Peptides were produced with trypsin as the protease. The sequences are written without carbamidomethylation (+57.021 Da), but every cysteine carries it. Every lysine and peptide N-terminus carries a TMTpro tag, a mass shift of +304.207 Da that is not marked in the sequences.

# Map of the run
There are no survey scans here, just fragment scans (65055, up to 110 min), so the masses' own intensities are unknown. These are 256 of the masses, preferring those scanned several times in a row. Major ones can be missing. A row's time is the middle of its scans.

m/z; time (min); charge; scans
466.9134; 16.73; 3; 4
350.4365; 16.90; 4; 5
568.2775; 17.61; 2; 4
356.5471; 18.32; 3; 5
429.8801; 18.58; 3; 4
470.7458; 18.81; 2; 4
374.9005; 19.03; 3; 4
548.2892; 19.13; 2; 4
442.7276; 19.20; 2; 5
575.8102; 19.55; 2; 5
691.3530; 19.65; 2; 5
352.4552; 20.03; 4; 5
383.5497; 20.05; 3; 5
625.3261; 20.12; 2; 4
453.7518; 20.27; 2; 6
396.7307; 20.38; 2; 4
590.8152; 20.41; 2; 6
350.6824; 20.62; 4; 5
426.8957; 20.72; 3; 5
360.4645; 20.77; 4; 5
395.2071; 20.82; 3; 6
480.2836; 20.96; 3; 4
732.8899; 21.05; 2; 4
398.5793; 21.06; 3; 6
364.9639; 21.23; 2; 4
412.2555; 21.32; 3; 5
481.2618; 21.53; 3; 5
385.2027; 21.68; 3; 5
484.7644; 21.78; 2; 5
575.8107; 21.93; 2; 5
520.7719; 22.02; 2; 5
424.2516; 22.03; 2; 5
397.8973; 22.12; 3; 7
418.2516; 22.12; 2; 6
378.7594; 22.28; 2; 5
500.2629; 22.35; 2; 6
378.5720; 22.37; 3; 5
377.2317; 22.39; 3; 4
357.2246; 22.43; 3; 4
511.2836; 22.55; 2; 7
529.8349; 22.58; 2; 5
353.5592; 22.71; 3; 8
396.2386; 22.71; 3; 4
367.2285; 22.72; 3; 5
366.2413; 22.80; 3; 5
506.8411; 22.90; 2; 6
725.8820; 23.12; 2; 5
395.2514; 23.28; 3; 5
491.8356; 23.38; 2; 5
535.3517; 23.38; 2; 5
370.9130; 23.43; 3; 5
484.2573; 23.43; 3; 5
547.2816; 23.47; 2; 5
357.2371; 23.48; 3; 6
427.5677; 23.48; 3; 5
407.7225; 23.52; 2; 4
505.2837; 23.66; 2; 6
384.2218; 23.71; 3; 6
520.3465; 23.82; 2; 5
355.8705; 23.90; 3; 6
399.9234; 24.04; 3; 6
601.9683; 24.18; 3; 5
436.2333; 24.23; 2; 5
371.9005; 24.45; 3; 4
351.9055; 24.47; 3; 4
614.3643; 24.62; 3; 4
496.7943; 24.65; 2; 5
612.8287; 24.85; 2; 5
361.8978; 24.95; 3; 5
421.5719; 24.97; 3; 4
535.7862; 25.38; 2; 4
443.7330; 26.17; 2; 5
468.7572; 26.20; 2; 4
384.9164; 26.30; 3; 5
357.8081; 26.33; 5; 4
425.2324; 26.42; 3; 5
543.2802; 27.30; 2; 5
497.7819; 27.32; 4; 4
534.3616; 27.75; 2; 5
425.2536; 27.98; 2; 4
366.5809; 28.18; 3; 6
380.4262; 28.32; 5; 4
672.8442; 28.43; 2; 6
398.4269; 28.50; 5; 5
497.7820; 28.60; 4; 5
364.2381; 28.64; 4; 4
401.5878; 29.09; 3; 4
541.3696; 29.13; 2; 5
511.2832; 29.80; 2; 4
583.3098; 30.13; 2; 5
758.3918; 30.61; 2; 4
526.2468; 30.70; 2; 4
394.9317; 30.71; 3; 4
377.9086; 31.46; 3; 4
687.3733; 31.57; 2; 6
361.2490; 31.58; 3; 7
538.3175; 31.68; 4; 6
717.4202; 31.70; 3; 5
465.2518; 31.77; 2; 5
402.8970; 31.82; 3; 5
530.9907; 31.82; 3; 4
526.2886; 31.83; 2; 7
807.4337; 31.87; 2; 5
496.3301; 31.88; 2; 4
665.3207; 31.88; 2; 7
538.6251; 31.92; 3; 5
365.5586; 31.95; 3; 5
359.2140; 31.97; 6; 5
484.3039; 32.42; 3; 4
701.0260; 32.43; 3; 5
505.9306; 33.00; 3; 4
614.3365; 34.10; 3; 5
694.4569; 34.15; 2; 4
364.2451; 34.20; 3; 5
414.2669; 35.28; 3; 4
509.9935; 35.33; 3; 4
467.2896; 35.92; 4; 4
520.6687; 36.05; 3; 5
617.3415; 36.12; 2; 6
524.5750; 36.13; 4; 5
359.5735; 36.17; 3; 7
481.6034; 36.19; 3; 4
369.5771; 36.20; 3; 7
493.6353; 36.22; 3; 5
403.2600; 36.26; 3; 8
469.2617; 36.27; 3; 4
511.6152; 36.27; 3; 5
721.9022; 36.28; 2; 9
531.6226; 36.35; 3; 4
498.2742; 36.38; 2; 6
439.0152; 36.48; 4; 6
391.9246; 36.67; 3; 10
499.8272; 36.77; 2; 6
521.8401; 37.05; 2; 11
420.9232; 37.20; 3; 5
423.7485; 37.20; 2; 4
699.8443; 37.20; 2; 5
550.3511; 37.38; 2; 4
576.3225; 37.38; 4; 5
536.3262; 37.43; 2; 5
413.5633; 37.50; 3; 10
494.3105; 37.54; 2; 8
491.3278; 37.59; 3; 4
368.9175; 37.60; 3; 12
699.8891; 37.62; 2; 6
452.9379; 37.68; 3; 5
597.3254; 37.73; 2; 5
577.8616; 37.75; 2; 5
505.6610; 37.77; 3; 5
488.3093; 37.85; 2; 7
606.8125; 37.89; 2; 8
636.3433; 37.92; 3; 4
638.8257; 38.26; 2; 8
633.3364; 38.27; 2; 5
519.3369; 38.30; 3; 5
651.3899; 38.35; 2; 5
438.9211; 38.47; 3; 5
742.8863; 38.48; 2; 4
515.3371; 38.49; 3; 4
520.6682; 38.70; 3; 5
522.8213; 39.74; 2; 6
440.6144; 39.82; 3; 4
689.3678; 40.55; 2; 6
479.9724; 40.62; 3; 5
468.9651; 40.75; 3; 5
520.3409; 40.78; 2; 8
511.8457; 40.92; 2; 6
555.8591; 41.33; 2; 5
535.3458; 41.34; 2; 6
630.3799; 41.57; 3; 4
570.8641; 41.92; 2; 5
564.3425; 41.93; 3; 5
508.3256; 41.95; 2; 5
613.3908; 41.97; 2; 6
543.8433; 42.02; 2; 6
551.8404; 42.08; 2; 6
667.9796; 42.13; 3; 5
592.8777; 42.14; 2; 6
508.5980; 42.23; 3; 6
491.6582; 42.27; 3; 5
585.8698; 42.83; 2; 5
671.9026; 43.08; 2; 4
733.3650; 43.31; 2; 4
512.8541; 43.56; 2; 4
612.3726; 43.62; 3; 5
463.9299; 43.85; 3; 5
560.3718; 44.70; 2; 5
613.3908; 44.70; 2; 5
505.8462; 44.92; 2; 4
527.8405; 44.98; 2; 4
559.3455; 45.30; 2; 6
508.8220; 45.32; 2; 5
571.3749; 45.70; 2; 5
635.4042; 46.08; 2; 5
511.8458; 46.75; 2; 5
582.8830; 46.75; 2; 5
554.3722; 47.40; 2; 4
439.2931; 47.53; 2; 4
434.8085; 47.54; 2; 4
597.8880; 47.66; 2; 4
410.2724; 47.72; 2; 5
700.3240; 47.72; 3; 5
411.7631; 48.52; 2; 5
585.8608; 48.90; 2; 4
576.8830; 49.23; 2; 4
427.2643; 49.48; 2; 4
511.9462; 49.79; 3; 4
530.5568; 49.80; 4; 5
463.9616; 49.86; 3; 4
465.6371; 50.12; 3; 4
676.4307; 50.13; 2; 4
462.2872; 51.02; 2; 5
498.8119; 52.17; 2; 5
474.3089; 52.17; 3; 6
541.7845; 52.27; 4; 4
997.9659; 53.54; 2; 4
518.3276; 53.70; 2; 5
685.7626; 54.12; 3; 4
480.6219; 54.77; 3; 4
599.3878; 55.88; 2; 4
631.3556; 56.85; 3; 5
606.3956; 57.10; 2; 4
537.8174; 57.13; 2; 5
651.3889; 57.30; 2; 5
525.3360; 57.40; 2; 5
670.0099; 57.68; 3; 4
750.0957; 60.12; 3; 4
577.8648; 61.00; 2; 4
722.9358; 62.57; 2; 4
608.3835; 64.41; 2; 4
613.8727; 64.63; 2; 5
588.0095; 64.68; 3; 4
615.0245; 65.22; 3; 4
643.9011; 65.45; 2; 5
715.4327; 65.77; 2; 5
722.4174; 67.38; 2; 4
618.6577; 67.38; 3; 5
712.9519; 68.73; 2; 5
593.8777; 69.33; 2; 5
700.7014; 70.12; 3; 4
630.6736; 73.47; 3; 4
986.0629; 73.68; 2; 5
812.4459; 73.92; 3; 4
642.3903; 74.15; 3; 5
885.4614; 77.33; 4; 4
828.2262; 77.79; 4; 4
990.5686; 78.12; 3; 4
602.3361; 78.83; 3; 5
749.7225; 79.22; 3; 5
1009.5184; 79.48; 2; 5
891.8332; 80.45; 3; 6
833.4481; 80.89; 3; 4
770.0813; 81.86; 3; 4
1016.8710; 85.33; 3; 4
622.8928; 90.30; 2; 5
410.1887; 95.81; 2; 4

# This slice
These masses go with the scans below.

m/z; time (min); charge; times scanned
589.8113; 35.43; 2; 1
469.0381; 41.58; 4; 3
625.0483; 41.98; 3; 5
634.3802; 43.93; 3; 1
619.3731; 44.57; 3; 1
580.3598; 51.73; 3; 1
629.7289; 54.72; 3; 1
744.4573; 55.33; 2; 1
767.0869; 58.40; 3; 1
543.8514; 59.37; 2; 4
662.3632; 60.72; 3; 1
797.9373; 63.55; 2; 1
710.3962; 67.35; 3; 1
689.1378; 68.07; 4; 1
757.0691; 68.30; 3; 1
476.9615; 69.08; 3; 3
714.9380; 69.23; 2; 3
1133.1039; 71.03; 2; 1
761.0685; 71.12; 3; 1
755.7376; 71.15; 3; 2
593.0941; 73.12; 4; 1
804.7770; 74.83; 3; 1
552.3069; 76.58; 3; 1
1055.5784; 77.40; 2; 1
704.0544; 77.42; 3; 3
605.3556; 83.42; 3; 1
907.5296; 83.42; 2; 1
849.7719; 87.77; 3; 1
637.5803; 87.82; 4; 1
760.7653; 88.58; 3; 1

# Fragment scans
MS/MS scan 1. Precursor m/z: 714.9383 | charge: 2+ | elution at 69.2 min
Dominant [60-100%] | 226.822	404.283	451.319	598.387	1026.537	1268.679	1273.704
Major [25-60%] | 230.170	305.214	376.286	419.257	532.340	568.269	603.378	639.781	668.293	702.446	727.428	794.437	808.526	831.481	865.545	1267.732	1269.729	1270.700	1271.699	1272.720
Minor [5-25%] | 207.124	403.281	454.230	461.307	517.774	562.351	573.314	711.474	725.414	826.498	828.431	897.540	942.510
Annotation: [(451.319, "y1"), (598.387, "y2"), (727.428, "y3"), (826.498, "y4"), (897.540, "y5"), (419.257, "b1"), (532.340, "b2"), (603.378, "b3"), (702.446, "b4"), (831.481, "b5"), (305.214, "cleaved tag")]
Best hit: NLAVEFK - near certain

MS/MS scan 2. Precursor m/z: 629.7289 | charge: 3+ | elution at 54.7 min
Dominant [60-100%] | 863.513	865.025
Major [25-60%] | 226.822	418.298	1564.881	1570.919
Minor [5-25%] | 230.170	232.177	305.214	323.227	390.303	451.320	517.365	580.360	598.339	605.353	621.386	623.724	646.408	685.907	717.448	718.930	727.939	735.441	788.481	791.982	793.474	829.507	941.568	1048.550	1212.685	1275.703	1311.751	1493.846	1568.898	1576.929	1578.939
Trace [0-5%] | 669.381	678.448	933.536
Annotation: [(451.320, "y1"), (580.360, "y2"), (621.386, "y6 2+"), (685.907, "y7 2+"), (735.441, "y8 2+"), (418.298, "b1"), (517.365, "b2"), (646.408, "b3"), (717.448, "b4"), (788.481, "b5"), (718.930, "b8 2+"), (390.303, "a1"), (623.724, "precursor-H2O 3+"), (305.214, "cleaved tag")]
Best hit: LVEAASKEK - near certain

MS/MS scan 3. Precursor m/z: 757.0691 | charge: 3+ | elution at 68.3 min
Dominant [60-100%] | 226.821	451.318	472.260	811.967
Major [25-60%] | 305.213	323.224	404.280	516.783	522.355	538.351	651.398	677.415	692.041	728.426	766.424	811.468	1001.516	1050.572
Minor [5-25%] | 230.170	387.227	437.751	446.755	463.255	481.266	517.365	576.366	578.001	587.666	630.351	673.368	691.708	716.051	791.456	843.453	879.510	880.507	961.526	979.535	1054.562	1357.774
Annotation: [(451.318, "y1"), (538.351, "y2"), (728.426, "y3"), (843.453, "y4"), (1001.516, "y6"), (576.366, "b3"), (677.415, "b4"), (791.456, "b5"), (979.535, "b7"), (1050.572, "b8"), (961.526, "b7-H2O"), (305.213, "cleaved tag")]
Best hit: TLGTNTSAFAGTDW[+3.9949]SK - very likely

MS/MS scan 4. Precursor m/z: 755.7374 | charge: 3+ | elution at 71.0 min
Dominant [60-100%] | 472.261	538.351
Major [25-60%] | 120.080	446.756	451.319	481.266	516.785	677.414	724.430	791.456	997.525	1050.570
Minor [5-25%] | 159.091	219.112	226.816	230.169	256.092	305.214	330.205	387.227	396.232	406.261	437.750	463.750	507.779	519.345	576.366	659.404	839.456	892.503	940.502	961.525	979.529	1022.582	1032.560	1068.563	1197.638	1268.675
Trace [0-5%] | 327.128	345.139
Relative to scan 3, the neutral mass is about 4.00 Da lighter. Recurring here: that scan's b3, b4, b5, b7, b8, y1 and y2. Moved by the same mass: that scan's y3 to 724.430, y4 to 839.456, y6 to 997.525.
Annotation: [(451.319, "y1"), (538.351, "y2"), (724.430, "y3"), (839.456, "y4"), (940.502, "y5"), (997.525, "y6"), (1068.563, "y7"), (406.261, "b1"), (519.345, "b2"), (576.366, "b3"), (677.414, "b4"), (791.456, "b5"), (892.503, "b6"), (979.529, "b7"), (1050.570, "b8"), (1197.638, "b9"), (1268.675, "b10"), (659.404, "b4-H2O"), (961.525, "b7-H2O"), (1032.560, "b8-H2O"), (1022.582, "a8"), (219.112, "int(AF)"), (345.139, "int(AGTD)"), (120.080, "imm F"), (159.091, "imm W"), (305.214, "cleaved tag")]
Best hit: TLGTNTSAFAGTDWSK - near certain

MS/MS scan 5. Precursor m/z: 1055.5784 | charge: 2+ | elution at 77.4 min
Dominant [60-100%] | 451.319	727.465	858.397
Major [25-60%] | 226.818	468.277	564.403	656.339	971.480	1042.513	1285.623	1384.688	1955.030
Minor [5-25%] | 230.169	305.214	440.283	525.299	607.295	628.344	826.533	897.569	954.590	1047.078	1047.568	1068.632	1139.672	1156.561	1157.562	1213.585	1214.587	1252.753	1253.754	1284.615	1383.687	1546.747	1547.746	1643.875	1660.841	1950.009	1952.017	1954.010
Annotation: [(451.319, "y1"), (564.403, "y2"), (727.465, "y3"), (826.533, "y4"), (897.569, "y5"), (954.590, "y6"), (1068.632, "y7"), (1139.672, "y8"), (1252.753, "y9"), (468.277, "b1"), (525.299, "b2"), (656.339, "b3"), (858.397, "b5"), (971.480, "b6"), (1042.513, "b7"), (1156.561, "b8"), (1213.585, "b9"), (1284.615, "b10"), (1383.687, "b11"), (1546.747, "b12"), (440.283, "a1"), (628.344, "a3"), (305.214, "cleaved tag"), (1157.562, "b8 iso1"), (1214.587, "b9 iso1"), (1253.754, "y9 iso1"), (1285.623, "b10 iso1"), (1384.688, "b11 iso1")]
Best hit: YGMSDLANGAVYIK - near certain

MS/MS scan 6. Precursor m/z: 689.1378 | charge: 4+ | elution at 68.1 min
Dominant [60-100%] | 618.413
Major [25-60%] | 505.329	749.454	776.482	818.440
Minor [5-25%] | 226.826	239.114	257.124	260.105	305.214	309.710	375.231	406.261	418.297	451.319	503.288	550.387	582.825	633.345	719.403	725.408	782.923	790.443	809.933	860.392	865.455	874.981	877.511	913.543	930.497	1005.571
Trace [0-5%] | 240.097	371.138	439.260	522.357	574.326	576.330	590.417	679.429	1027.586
Annotation: [(451.319, "y1"), (550.387, "y2"), (679.429, "y3"), (776.482, "y4"), (913.543, "y5"), (1027.586, "y6"), (582.825, "y7 2+"), (633.345, "y8 2+"), (725.408, "y10 2+"), (782.923, "y11 2+"), (818.440, "y12 2+"), (874.981, "y13 2+"), (406.261, "b1"), (505.329, "b2"), (618.413, "b3"), (749.454, "b4"), (877.511, "b5"), (1005.571, "b6"), (809.933, "y12-NH3 2+"), (930.497, "y14-NH3 2+"), (590.417, "a3"), (239.114, "int(TH)"), (257.124, "int(QQ)"), (260.105, "int(MQ)"), (305.214, "cleaved tag")]
Best hit: TVLMQQIAN[+0.9840]AITHNHPEVK - near certain

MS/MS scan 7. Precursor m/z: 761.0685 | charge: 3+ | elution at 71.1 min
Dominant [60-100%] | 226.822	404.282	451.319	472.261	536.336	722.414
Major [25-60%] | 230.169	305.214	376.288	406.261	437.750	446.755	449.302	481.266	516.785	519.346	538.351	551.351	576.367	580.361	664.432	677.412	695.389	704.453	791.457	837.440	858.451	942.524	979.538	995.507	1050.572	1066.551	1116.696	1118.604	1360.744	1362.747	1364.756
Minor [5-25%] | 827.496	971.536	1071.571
Against scan 4, the neutral mass is about 15.99 Da heavier. The peaks in common include scan 4's b2, b3, b4, b5, b7, b8, y1 and y2.
Annotation: [(451.319, "y1"), (538.351, "y2"), (406.261, "b1"), (519.346, "b2"), (576.367, "b3"), (677.412, "b4"), (791.457, "b5"), (979.538, "b7"), (1050.572, "b8"), (722.414, "y3-H2O"), (837.440, "y4-H2O"), (995.507, "y6-H2O"), (1066.551, "y7-H2O"), (305.214, "cleaved tag")]
Best hit: TLGTNTSAFAGTDW[+15.9949]SK - likely

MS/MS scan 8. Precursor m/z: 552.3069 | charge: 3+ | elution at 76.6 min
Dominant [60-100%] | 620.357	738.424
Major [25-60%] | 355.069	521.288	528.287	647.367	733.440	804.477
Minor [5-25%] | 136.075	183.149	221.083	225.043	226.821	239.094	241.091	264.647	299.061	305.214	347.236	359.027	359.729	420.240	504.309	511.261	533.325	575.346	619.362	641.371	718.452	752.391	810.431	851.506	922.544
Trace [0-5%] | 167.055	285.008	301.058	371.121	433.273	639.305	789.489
Annotation: [(639.305, "y5"), (752.391, "y6"), (433.273, "b1"), (504.309, "b2"), (575.346, "b3"), (136.075, "imm Y"), (305.214, "cleaved tag")]
Best hit: QAAQSILDYVSR - very likely
Likely co-fragmented peptide: TDVLALPLPQQR (3+, m/z 552.33): b2 521.288, y4 528.287, b3 620.357, y5 641.371, b4 733.440, y6 738.424, b5 804.477, y7 851.506, y8 922.544

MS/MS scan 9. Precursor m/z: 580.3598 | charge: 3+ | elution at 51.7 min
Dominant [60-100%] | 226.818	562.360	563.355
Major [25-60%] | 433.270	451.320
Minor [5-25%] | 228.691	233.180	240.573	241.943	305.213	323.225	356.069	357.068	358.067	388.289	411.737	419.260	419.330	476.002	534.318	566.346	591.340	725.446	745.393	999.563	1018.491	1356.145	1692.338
Annotation: no assignments
Best hit: unidentified

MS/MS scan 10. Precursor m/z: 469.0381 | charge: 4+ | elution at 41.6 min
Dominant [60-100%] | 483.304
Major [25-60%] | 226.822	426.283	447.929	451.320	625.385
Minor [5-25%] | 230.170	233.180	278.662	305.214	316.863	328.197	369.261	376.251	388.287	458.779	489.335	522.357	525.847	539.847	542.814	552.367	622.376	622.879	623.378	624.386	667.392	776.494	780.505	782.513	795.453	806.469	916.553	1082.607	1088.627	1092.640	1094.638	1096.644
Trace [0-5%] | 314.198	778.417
Annotation: [(451.320, "y1"), (552.367, "y2"), (667.392, "y3"), (795.453, "y4"), (369.261, "b1 2+"), (426.283, "b2 2+"), (483.304, "b3 2+"), (539.847, "b4 2+"), (305.214, "cleaved tag")]
Best hit: KNNLQDTK - near certain

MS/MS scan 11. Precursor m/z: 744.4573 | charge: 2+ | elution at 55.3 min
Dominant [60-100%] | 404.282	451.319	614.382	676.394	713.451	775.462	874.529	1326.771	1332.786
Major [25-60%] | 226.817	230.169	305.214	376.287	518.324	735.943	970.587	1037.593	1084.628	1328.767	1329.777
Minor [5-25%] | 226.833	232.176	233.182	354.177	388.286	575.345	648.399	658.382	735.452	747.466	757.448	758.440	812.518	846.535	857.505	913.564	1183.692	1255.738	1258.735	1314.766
Annotation: [(451.319, "y1"), (614.382, "y2"), (713.451, "y3"), (812.518, "y4"), (913.564, "y5"), (970.587, "y6"), (1084.628, "y7"), (404.282, "b1"), (518.324, "b2"), (575.345, "b3"), (676.394, "b4"), (775.462, "b5"), (874.529, "b6"), (1037.593, "b7"), (658.382, "b4-H2O"), (757.448, "b5-H2O"), (758.440, "b5-NH3"), (857.505, "b6-NH3"), (376.287, "a1"), (648.399, "a4"), (747.466, "a5"), (846.535, "a6"), (735.452, "precursor-H2O 2+"), (735.943, "precursor-NH3 2+"), (305.214, "cleaved tag")]
Best hit: VNGTVVYK - near certain

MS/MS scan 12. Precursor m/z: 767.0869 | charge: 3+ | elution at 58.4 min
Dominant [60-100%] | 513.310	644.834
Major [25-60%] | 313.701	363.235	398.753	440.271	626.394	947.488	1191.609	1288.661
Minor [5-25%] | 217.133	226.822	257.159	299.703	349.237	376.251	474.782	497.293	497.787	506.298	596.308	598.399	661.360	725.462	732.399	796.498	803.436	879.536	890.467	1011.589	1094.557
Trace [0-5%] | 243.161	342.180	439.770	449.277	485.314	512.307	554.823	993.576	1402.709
Annotation: [(661.360, "y6"), (732.399, "y7"), (803.436, "y8"), (890.467, "y9"), (947.488, "y10"), (1094.557, "y11"), (1191.609, "y12"), (596.308, "y12 2+"), (1288.661, "y13"), (644.834, "y13 2+"), (1402.709, "y14"), (376.251, "b1"), (513.310, "b2"), (257.159, "b2 2+"), (626.394, "b3"), (313.701, "b3 2+"), (725.462, "b4"), (363.235, "b4 2+"), (796.498, "b5"), (398.753, "b5 2+"), (449.277, "b6 2+"), (1011.589, "b7"), (506.298, "b7 2+"), (554.823, "b8 2+"), (879.536, "b6-H2O"), (440.271, "b6-H2O 2+"), (993.576, "b7-H2O"), (497.293, "b7-H2O 2+"), (497.787, "b7-NH3 2+"), (485.314, "a2"), (598.399, "a3"), (342.180, "int(PPF)")]
Best hit: AHIVATNPPFGSAAGTNITR - near certain

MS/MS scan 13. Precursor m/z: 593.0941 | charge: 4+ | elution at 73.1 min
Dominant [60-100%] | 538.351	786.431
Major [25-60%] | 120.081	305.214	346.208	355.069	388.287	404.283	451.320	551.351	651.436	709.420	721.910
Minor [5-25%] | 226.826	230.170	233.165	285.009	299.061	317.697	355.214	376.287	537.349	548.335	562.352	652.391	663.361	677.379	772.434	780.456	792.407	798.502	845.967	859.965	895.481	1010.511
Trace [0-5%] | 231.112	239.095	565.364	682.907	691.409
Annotation: [(451.320, "y1"), (538.351, "y2"), (651.436, "y3"), (798.502, "y4"), (404.283, "b1"), (551.351, "b2"), (709.420, "b4"), (780.456, "b5"), (895.481, "b6"), (1010.511, "b7"), (721.910, "b8 2+"), (786.431, "b9 2+"), (859.965, "b10 2+"), (691.409, "b4-H2O"), (376.287, "a1"), (548.335, "int(DK)"), (562.352, "int(KE)"), (663.361, "int(DDK)"), (677.379, "int(DKE)"), (792.407, "int(DDKE)"), (120.081, "imm F"), (305.214, "cleaved tag")]
Best hit: VFTGADDKEFLSK - near certain

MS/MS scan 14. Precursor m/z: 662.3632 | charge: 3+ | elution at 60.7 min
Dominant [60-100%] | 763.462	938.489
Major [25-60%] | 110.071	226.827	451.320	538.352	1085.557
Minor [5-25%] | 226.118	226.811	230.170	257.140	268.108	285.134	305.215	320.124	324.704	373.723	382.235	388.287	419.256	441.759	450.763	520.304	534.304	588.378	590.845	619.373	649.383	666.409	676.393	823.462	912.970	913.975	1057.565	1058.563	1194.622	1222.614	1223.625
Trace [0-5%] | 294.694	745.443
Annotation: [(451.320, "y1"), (538.352, "y2"), (666.409, "y3"), (763.462, "y4"), (382.235, "y4 2+"), (450.763, "y5 2+"), (419.256, "b1"), (520.304, "b2"), (619.373, "b3"), (676.393, "b4"), (823.462, "b5"), (938.489, "b6"), (1085.557, "b7"), (1222.614, "b8"), (649.383, "y3-NH3"), (324.704, "y3-H2O 2+"), (373.723, "y4-NH3 2+"), (441.759, "y5-H2O 2+"), (1057.565, "a7"), (1194.622, "a8"), (226.118, "int(PQ)"), (257.140, "int(FH-CO)"), (285.134, "int(FH)"), (320.124, "int(GFD)"), (110.071, "imm H"), (305.215, "cleaved tag"), (1058.563, "a7 iso1"), (1223.625, "b8 iso1")]
Best hit: NTVGFDFHPQSK - near certain

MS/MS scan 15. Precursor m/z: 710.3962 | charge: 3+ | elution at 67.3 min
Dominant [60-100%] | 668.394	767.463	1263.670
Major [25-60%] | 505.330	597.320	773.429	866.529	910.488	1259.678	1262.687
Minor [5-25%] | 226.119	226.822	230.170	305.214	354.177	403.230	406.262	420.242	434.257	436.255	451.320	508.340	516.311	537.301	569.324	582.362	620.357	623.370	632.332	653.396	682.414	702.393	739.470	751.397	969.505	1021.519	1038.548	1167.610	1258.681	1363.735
Annotation: [(403.230, "y3"), (516.311, "y4"), (702.393, "y5"), (773.429, "y6"), (910.488, "y7"), (1038.548, "y8"), (1263.670, "y10"), (632.332, "y10 2+"), (406.262, "b1"), (505.330, "b2"), (668.394, "b3"), (767.463, "b4"), (866.529, "b5"), (1021.519, "y8-NH3"), (739.470, "a4"), (226.119, "int(PQ)"), (354.177, "int(PQQ)"), (305.214, "cleaved tag")]
Best hit: TVYVVPQQHAWIVER - near certain

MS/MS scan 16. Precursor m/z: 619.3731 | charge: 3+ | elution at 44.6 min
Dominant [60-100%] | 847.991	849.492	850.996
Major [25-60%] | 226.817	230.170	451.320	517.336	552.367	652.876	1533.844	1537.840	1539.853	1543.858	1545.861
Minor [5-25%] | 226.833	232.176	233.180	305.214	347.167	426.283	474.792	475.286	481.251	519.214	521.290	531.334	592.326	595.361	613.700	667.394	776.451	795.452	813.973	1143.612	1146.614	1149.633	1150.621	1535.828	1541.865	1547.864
Against scan 10, the neutral mass is about 17.03 Da lighter. Recurring here: that scan's b2 2+, y1, y2, y3 and y4. Shifted by that mass, divided by the ion's charge: that scan's b3 2+ to 474.792, b4 2+ to 531.334.
Annotation: [(451.320, "y1"), (552.367, "y2"), (667.394, "y3"), (795.452, "y4"), (426.283, "b2 2+"), (474.792, "b3 2+"), (531.334, "b4 2+"), (595.361, "b5 2+"), (652.876, "b6 2+"), (613.700, "precursor-NH3 3+"), (305.214, "cleaved tag")]
Best hit: KNN[-17.0265]LQDTK - likely

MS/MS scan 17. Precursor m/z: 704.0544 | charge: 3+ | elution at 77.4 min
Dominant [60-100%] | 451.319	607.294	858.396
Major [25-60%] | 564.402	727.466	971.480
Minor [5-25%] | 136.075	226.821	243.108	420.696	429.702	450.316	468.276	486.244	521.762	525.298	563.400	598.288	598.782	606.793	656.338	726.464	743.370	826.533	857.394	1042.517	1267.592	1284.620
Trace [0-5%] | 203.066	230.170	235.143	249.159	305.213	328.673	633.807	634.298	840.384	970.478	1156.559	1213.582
Same neutral mass as scan 5, at another charge and at about the same time. Recurring here: that scan's b7, b8, b9, b10, y1, y2, y3 and y4.
Annotation: [(451.319, "y1"), (564.402, "y2"), (727.466, "y3"), (826.533, "y4"), (468.276, "b1"), (525.298, "b2"), (656.338, "b3"), (743.370, "b4"), (858.396, "b5"), (971.480, "b6"), (1042.517, "b7"), (1156.559, "b8"), (1213.582, "b9"), (1284.620, "b10"), (840.384, "b5-H2O"), (1267.592, "b10-NH3"), (203.066, "int(SD)"), (243.108, "int(ANG)"), (136.075, "imm Y"), (305.213, "cleaved tag")]
Best hit: YGMSDLANGAVYIK - near certain

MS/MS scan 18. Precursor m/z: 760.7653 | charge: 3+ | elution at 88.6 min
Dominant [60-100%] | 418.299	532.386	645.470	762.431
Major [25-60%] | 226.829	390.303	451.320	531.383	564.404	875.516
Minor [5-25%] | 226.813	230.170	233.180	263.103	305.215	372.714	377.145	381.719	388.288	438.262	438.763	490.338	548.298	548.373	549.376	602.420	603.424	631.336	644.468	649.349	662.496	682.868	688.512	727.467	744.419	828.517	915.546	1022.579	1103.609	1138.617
Annotation: [(451.320, "y1"), (564.404, "y2"), (727.467, "y3"), (828.517, "y4"), (915.546, "y5"), (548.298, "b2"), (649.349, "b3"), (762.431, "b4"), (875.516, "b5"), (1022.579, "b6"), (631.336, "b3-H2O"), (744.419, "b4-H2O"), (377.145, "int(FDN)"), (305.215, "cleaved tag")]
Best hit: NETLIFDNLSTYIK with an M+1 precursor - near certain

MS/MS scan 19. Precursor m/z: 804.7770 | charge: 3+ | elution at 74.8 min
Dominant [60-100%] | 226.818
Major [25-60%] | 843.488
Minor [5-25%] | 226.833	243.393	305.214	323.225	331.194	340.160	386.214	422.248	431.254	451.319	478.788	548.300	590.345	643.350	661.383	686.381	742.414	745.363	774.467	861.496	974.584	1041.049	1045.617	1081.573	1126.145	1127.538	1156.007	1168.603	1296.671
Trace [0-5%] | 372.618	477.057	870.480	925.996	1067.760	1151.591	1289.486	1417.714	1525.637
Annotation: [(386.214, "y3"), (643.350, "y6"), (742.414, "y7"), (870.480, "y8"), (1081.573, "y10"), (1168.603, "y11"), (1296.671, "y12"), (548.300, "b2"), (661.383, "b3"), (774.467, "b4"), (861.496, "b5"), (974.584, "b6"), (1045.617, "b7"), (1151.591, "y11-NH3"), (843.488, "b5-H2O"), (340.160, "int(PNQ)"), (305.214, "cleaved tag")]
Best hit: NELLSLAAQSPNQVTGVRPN - near certain

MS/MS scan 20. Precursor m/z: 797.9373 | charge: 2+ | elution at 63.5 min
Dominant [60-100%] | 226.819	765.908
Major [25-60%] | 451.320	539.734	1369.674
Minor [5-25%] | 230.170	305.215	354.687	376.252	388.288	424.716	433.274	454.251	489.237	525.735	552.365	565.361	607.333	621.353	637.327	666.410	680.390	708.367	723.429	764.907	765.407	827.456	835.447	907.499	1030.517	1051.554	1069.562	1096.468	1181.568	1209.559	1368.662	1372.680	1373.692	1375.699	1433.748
Annotation: [(451.320, "y1"), (565.361, "y3"), (680.390, "y4"), (827.456, "y5"), (376.252, "b1"), (621.353, "b4"), (1030.517, "b7"), (305.215, "cleaved tag")]
Best hit: ASASFFN[+0.9840]GGK - very likely

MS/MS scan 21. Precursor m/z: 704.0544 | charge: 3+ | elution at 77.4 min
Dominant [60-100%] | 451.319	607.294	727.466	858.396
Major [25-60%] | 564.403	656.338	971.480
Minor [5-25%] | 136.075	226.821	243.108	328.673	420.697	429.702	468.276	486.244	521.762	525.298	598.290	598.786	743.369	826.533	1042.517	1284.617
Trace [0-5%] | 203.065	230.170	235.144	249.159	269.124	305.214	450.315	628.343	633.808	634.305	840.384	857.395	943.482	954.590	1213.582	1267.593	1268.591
Same precursor as scan 17 and at about the same time. Recurring here: scan 17's b6, b7, b9, b10, y1, y2, y3 and y4.
Annotation: [(451.319, "y1"), (564.403, "y2"), (727.466, "y3"), (826.533, "y4"), (954.590, "y6"), (468.276, "b1"), (525.298, "b2"), (656.338, "b3"), (743.369, "b4"), (858.396, "b5"), (971.480, "b6"), (1042.517, "b7"), (1213.582, "b9"), (1284.617, "b10"), (840.384, "b5-H2O"), (1267.593, "b10-NH3"), (628.343, "a3"), (943.482, "a6"), (203.065, "int(SD)"), (243.108, "int(ANG)"), (136.075, "imm Y"), (305.214, "cleaved tag"), (1268.591, "b10-NH3 iso1")]
Best hit: YGMSDLANGAVYIK - near certain

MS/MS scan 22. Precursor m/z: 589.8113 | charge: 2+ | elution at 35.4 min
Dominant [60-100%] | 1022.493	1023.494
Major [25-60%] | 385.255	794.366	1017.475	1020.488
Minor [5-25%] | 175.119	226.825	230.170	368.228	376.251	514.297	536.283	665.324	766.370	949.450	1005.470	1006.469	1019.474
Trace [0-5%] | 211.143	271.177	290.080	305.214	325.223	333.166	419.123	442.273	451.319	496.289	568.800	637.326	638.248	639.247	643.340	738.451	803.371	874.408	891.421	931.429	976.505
Annotation: [(175.119, "y1"), (385.255, "y3"), (514.297, "y4"), (643.340, "y5"), (803.371, "y6"), (376.251, "b1"), (536.283, "b2"), (665.324, "b3"), (794.366, "b4"), (891.421, "b5"), (271.177, "y2-NH3"), (368.228, "y3-NH3"), (496.289, "y4-H2O"), (637.326, "a3"), (766.370, "a4"), (419.123, "int(CEE)"), (305.214, "cleaved tag")]
Best hit: ACEEPIR - near certain

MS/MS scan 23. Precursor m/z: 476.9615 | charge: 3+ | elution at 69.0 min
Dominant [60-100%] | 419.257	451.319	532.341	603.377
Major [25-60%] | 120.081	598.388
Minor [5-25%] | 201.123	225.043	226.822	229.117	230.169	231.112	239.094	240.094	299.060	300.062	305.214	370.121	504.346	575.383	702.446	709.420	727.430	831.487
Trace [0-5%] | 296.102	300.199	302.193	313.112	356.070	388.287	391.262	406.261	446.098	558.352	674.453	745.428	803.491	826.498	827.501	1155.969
The same neutral mass as scan 1, in a different charge state and at about the same time. The peaks in common include scan 1's b2, b3, b4, b5, y1, y2, y3 and y4.
Annotation: [(451.319, "y1"), (598.388, "y2"), (727.430, "y3"), (826.498, "y4"), (419.257, "b1"), (532.341, "b2"), (603.377, "b3"), (702.446, "b4"), (831.487, "b5"), (709.420, "y3-H2O"), (391.262, "a1"), (504.346, "a2"), (575.383, "a3"), (674.453, "a4"), (803.491, "a5"), (201.123, "int(VE-CO)"), (229.117, "int(VE)"), (120.081, "imm F"), (305.214, "cleaved tag")]
Best hit: NLAVEFK - near certain

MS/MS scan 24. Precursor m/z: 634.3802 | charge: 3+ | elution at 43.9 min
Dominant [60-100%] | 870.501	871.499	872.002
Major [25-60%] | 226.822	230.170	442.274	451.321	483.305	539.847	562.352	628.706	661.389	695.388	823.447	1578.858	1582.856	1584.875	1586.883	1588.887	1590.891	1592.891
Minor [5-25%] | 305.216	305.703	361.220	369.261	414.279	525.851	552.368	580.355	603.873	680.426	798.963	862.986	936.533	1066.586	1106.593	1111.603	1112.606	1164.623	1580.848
Against scan 10, the neutral mass is about 28.00 Da heavier. Shared peaks include scan 10's b1 2+, b3 2+, b4 2+ and y1. Moved by the same mass: that scan's y2 to 580.355, y3 to 695.388, y4 to 823.447.
Annotation: [(451.321, "y1"), (580.355, "y2"), (695.388, "y3"), (823.447, "y4"), (936.533, "y5"), (1164.623, "y7"), (369.261, "b1 2+"), (483.305, "b3 2+"), (539.847, "b4 2+"), (603.873, "b5 2+"), (661.389, "b6 2+"), (562.352, "y2-H2O"), (628.706, "precursor-NH3 3+"), (305.216, "cleaved tag")]
Best hit: KNNLQDT[+27.9949]K - very likely

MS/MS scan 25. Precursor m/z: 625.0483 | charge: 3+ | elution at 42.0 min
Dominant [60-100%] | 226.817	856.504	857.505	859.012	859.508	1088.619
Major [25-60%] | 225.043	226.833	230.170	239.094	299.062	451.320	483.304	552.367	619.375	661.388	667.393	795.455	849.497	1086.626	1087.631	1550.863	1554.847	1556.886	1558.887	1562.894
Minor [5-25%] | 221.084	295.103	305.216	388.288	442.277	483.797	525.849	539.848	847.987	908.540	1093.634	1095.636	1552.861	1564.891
Same neutral mass as scan 10, in a different charge state and at about the same time. The peaks in common include that scan's b3 2+, b4 2+, y1, y2, y3 and y4.
Annotation: [(451.320, "y1"), (552.367, "y2"), (667.393, "y3"), (795.455, "y4"), (908.540, "y5"), (483.304, "b3 2+"), (539.848, "b4 2+"), (661.388, "b6 2+"), (619.375, "precursor-NH3 3+"), (305.216, "cleaved tag")]
Best hit: KNNLQDTK - near certain

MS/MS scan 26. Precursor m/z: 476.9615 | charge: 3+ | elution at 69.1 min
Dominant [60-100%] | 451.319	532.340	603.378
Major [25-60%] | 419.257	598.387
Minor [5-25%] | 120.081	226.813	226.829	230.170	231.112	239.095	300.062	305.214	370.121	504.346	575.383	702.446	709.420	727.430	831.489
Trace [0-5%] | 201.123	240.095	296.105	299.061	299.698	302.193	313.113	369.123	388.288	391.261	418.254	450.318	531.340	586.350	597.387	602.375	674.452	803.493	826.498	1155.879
Same precursor as scan 23 and at about the same time. Shared peaks include scan 23's b2, b3, b4, b5, y1, y2, y3 and y4.
Annotation: [(451.319, "y1"), (598.387, "y2"), (299.698, "y2 2+"), (727.430, "y3"), (826.498, "y4"), (419.257, "b1"), (532.340, "b2"), (603.378, "b3"), (702.446, "b4"), (831.489, "b5"), (709.420, "y3-H2O"), (586.350, "b3-NH3"), (391.261, "a1"), (504.346, "a2"), (575.383, "a3"), (674.452, "a4"), (803.493, "a5"), (120.081, "imm F"), (305.214, "cleaved tag")]
Best hit: NLAVEFK - near certain

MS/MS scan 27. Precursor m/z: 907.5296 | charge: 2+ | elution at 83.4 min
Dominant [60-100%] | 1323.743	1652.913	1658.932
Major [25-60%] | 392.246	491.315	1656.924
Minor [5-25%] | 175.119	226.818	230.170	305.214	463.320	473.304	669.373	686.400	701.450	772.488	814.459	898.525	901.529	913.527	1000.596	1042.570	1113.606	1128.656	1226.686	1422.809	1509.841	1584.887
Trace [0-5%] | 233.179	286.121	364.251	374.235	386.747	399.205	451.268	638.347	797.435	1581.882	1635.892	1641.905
Annotation: [(175.119, "y1"), (686.400, "y6"), (814.459, "y7"), (913.527, "y8"), (1042.570, "y9"), (1113.606, "y10"), (1226.686, "y11"), (1323.743, "y12"), (1422.809, "y13"), (392.246, "b1"), (491.315, "b2"), (701.450, "b4"), (772.488, "b5"), (901.529, "b6"), (1000.596, "b7"), (1128.656, "b8"), (669.373, "y6-NH3"), (797.435, "y7-NH3"), (473.304, "b2-H2O"), (1509.841, "b12-NH3"), (364.251, "a1"), (463.320, "a2"), (898.525, "precursor-H2O 2+"), (286.121, "int(PGM)"), (399.205, "int(PGML)"), (638.347, "int(PLAEVQ)"), (305.214, "cleaved tag")]
Best hit: SVPLAEVQPGMLLR - near certain

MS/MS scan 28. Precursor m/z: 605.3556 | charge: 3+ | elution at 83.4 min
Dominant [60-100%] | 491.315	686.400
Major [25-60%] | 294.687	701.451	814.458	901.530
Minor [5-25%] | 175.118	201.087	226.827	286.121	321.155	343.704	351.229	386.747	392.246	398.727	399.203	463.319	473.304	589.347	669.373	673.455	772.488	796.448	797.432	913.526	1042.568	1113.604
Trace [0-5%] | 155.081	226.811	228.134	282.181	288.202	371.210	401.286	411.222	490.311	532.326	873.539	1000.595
The same neutral mass as scan 27, at another charge and at about the same time. Recurring here: that scan's b6, b7, y1, y6, y7, y8, y9 and y10.
Annotation: [(175.118, "y1"), (288.202, "y2"), (401.286, "y3"), (532.326, "y4"), (589.347, "y5"), (686.400, "y6"), (343.704, "y6 2+"), (814.458, "y7"), (913.526, "y8"), (1042.568, "y9"), (1113.604, "y10"), (392.246, "b1"), (491.315, "b2"), (701.451, "b4"), (772.488, "b5"), (901.530, "b6"), (1000.595, "b7"), (669.373, "y6-NH3"), (797.432, "y7-NH3"), (473.304, "b2-H2O"), (463.319, "a2"), (673.455, "a4"), (873.539, "a6"), (155.081, "int(PG)"), (201.087, "int(AE)"), (228.134, "int(VQ)"), (282.181, "int(PLA)"), (286.121, "int(PGM)"), (399.203, "int(PGML)"), (411.222, "int(PLAE)")]
Best hit: SVPLAEVQPGMLLR - near certain

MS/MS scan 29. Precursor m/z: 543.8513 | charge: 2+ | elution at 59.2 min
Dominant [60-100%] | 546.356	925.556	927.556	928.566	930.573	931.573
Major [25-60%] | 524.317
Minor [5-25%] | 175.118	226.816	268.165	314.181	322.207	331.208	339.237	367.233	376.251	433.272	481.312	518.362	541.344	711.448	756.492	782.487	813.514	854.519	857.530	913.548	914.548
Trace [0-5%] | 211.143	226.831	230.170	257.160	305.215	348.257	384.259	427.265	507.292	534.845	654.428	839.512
Annotation: [(175.118, "y1"), (331.208, "y3"), (541.344, "y5"), (654.428, "y6"), (711.448, "y7"), (376.251, "b1"), (433.272, "b2"), (546.356, "b3"), (756.492, "b5"), (813.514, "b6"), (257.160, "y2-NH3"), (314.181, "y3-NH3"), (427.265, "y4-NH3"), (524.317, "y5-NH3"), (348.257, "a1"), (518.362, "a3"), (534.845, "precursor-H2O 2+"), (268.165, "int(GIP)"), (367.233, "int(PLGV)"), (305.215, "cleaved tag")]
Best hit: AGIPLGVR - near certain

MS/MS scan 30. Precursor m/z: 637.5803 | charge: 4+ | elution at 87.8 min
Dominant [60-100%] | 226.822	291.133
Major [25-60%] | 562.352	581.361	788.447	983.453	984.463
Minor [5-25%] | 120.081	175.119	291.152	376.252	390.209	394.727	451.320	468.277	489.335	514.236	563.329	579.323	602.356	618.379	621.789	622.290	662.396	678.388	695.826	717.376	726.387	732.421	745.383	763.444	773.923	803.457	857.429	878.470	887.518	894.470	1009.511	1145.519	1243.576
Annotation: [(175.119, "y1"), (514.236, "y4"), (726.387, "y6"), (857.429, "y7"), (1145.519, "y10"), (621.789, "y11 2+"), (376.252, "b1"), (489.335, "b2"), (618.379, "b3"), (732.421, "b4"), (803.457, "b5"), (120.081, "imm F"), (622.290, "y11 2+ iso1")]
Best hit: ALENALLEFPGCAMVISHDR - near certain

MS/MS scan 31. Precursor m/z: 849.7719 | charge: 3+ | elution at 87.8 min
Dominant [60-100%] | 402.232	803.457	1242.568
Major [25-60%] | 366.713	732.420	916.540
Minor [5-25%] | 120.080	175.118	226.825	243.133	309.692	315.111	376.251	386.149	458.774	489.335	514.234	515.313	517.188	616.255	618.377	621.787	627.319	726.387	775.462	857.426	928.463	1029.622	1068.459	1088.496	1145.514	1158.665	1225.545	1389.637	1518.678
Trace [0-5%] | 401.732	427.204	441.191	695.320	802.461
The same neutral mass as scan 30, at another charge and at about the same time. Recurring here: scan 30's b4, b5, y1, y4, y6, y7, y10 and y11 2+.
Annotation: [(175.118, "y1"), (427.204, "y3"), (514.234, "y4"), (627.319, "y5"), (726.387, "y6"), (857.426, "y7"), (928.463, "y8"), (1088.496, "y9"), (1145.514, "y10"), (1242.568, "y11"), (621.787, "y11 2+"), (1389.637, "y12"), (695.320, "y12 2+"), (1518.678, "y13"), (376.251, "b1"), (489.335, "b2"), (618.377, "b3"), (732.420, "b4"), (803.457, "b5"), (916.540, "b6"), (1029.622, "b7"), (1158.665, "b8"), (1225.545, "y11-NH3"), (775.462, "a5"), (243.133, "int(LE)"), (315.111, "int(PGC)"), (386.149, "int(PGCA)"), (517.188, "int(PGCAM)"), (616.255, "int(PGCAMV)"), (120.080, "imm F")]
Best hit: ALENALLEFPGCAMVISHDR - near certain

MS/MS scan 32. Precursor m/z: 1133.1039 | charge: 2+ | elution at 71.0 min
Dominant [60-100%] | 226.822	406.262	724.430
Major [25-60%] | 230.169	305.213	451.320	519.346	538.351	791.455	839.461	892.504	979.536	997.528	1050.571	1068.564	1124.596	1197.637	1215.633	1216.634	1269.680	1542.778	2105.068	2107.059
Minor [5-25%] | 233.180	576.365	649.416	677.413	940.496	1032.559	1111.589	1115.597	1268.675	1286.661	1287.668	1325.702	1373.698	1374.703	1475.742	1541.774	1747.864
Same neutral mass as scan 4, in a different charge state and at about the same time. Recurring here: that scan's b10, y1, y2, y3, y4, y5, y6 and y7.
Annotation: [(451.320, "y1"), (538.351, "y2"), (724.430, "y3"), (839.461, "y4"), (940.496, "y5"), (997.528, "y6"), (1068.564, "y7"), (1215.633, "y8"), (1286.661, "y9"), (1373.698, "y10"), (406.262, "b1"), (519.346, "b2"), (576.365, "b3"), (677.413, "b4"), (791.455, "b5"), (892.504, "b6"), (979.536, "b7"), (1050.571, "b8"), (1197.637, "b9"), (1268.675, "b10"), (1325.702, "b11"), (1541.774, "b13"), (1032.559, "b8-H2O"), (649.416, "a4"), (1124.596, "precursor-NH3 2+"), (305.213, "cleaved tag"), (1216.634, "y8 iso1"), (1269.680, "b10 iso1"), (1287.668, "y9 iso1"), (1374.703, "y10 iso1"), (1542.778, "b13 iso1")]
Best hit: TLGTNTSAFAGTDWSK - near certain

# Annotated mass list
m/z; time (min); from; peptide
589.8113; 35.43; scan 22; ACEEPIR
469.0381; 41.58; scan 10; KNNLQDTK
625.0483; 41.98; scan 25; KNNLQDTK
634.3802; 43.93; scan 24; KNNLQDT[+27.9949]K
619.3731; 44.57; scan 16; KNN[-17.0265]LQDTK (uncertain)
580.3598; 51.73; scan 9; unlabelled
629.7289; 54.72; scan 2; LVEAASKEK
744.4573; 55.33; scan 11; VNGTVVYK
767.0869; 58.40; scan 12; AHIVATNPPFGSAAGTNITR
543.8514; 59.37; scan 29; AGIPLGVR
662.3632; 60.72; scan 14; NTVGFDFHPQSK
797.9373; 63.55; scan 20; ASASFFN[+0.9840]GGK
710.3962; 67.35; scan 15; TVYVVPQQHAWIVER
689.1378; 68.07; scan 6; TVLMQQIAN[+0.9840]AITHNHPEVK
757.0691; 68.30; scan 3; TLGTNTSAFAGTDW[+3.9949]SK
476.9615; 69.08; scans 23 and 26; NLAVEFK
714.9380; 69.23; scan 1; NLAVEFK
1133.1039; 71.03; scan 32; TLGTNTSAFAGTDWSK
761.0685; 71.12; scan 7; TLGTNTSAFAGTDW[+15.9949]SK (uncertain)
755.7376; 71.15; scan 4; TLGTNTSAFAGTDWSK
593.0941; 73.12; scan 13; VFTGADDKEFLSK
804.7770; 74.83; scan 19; NELLSLAAQSPNQVTGVRPN
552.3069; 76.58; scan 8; QAAQSILDYVSR
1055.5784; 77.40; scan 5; YGMSDLANGAVYIK
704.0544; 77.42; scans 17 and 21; YGMSDLANGAVYIK
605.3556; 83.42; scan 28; SVPLAEVQPGMLLR
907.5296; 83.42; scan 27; SVPLAEVQPGMLLR
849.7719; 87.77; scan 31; ALENALLEFPGCAMVISHDR
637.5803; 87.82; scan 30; ALENALLEFPGCAMVISHDR
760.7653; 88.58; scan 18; NETLIFDNLSTYIK with an M+1 precursor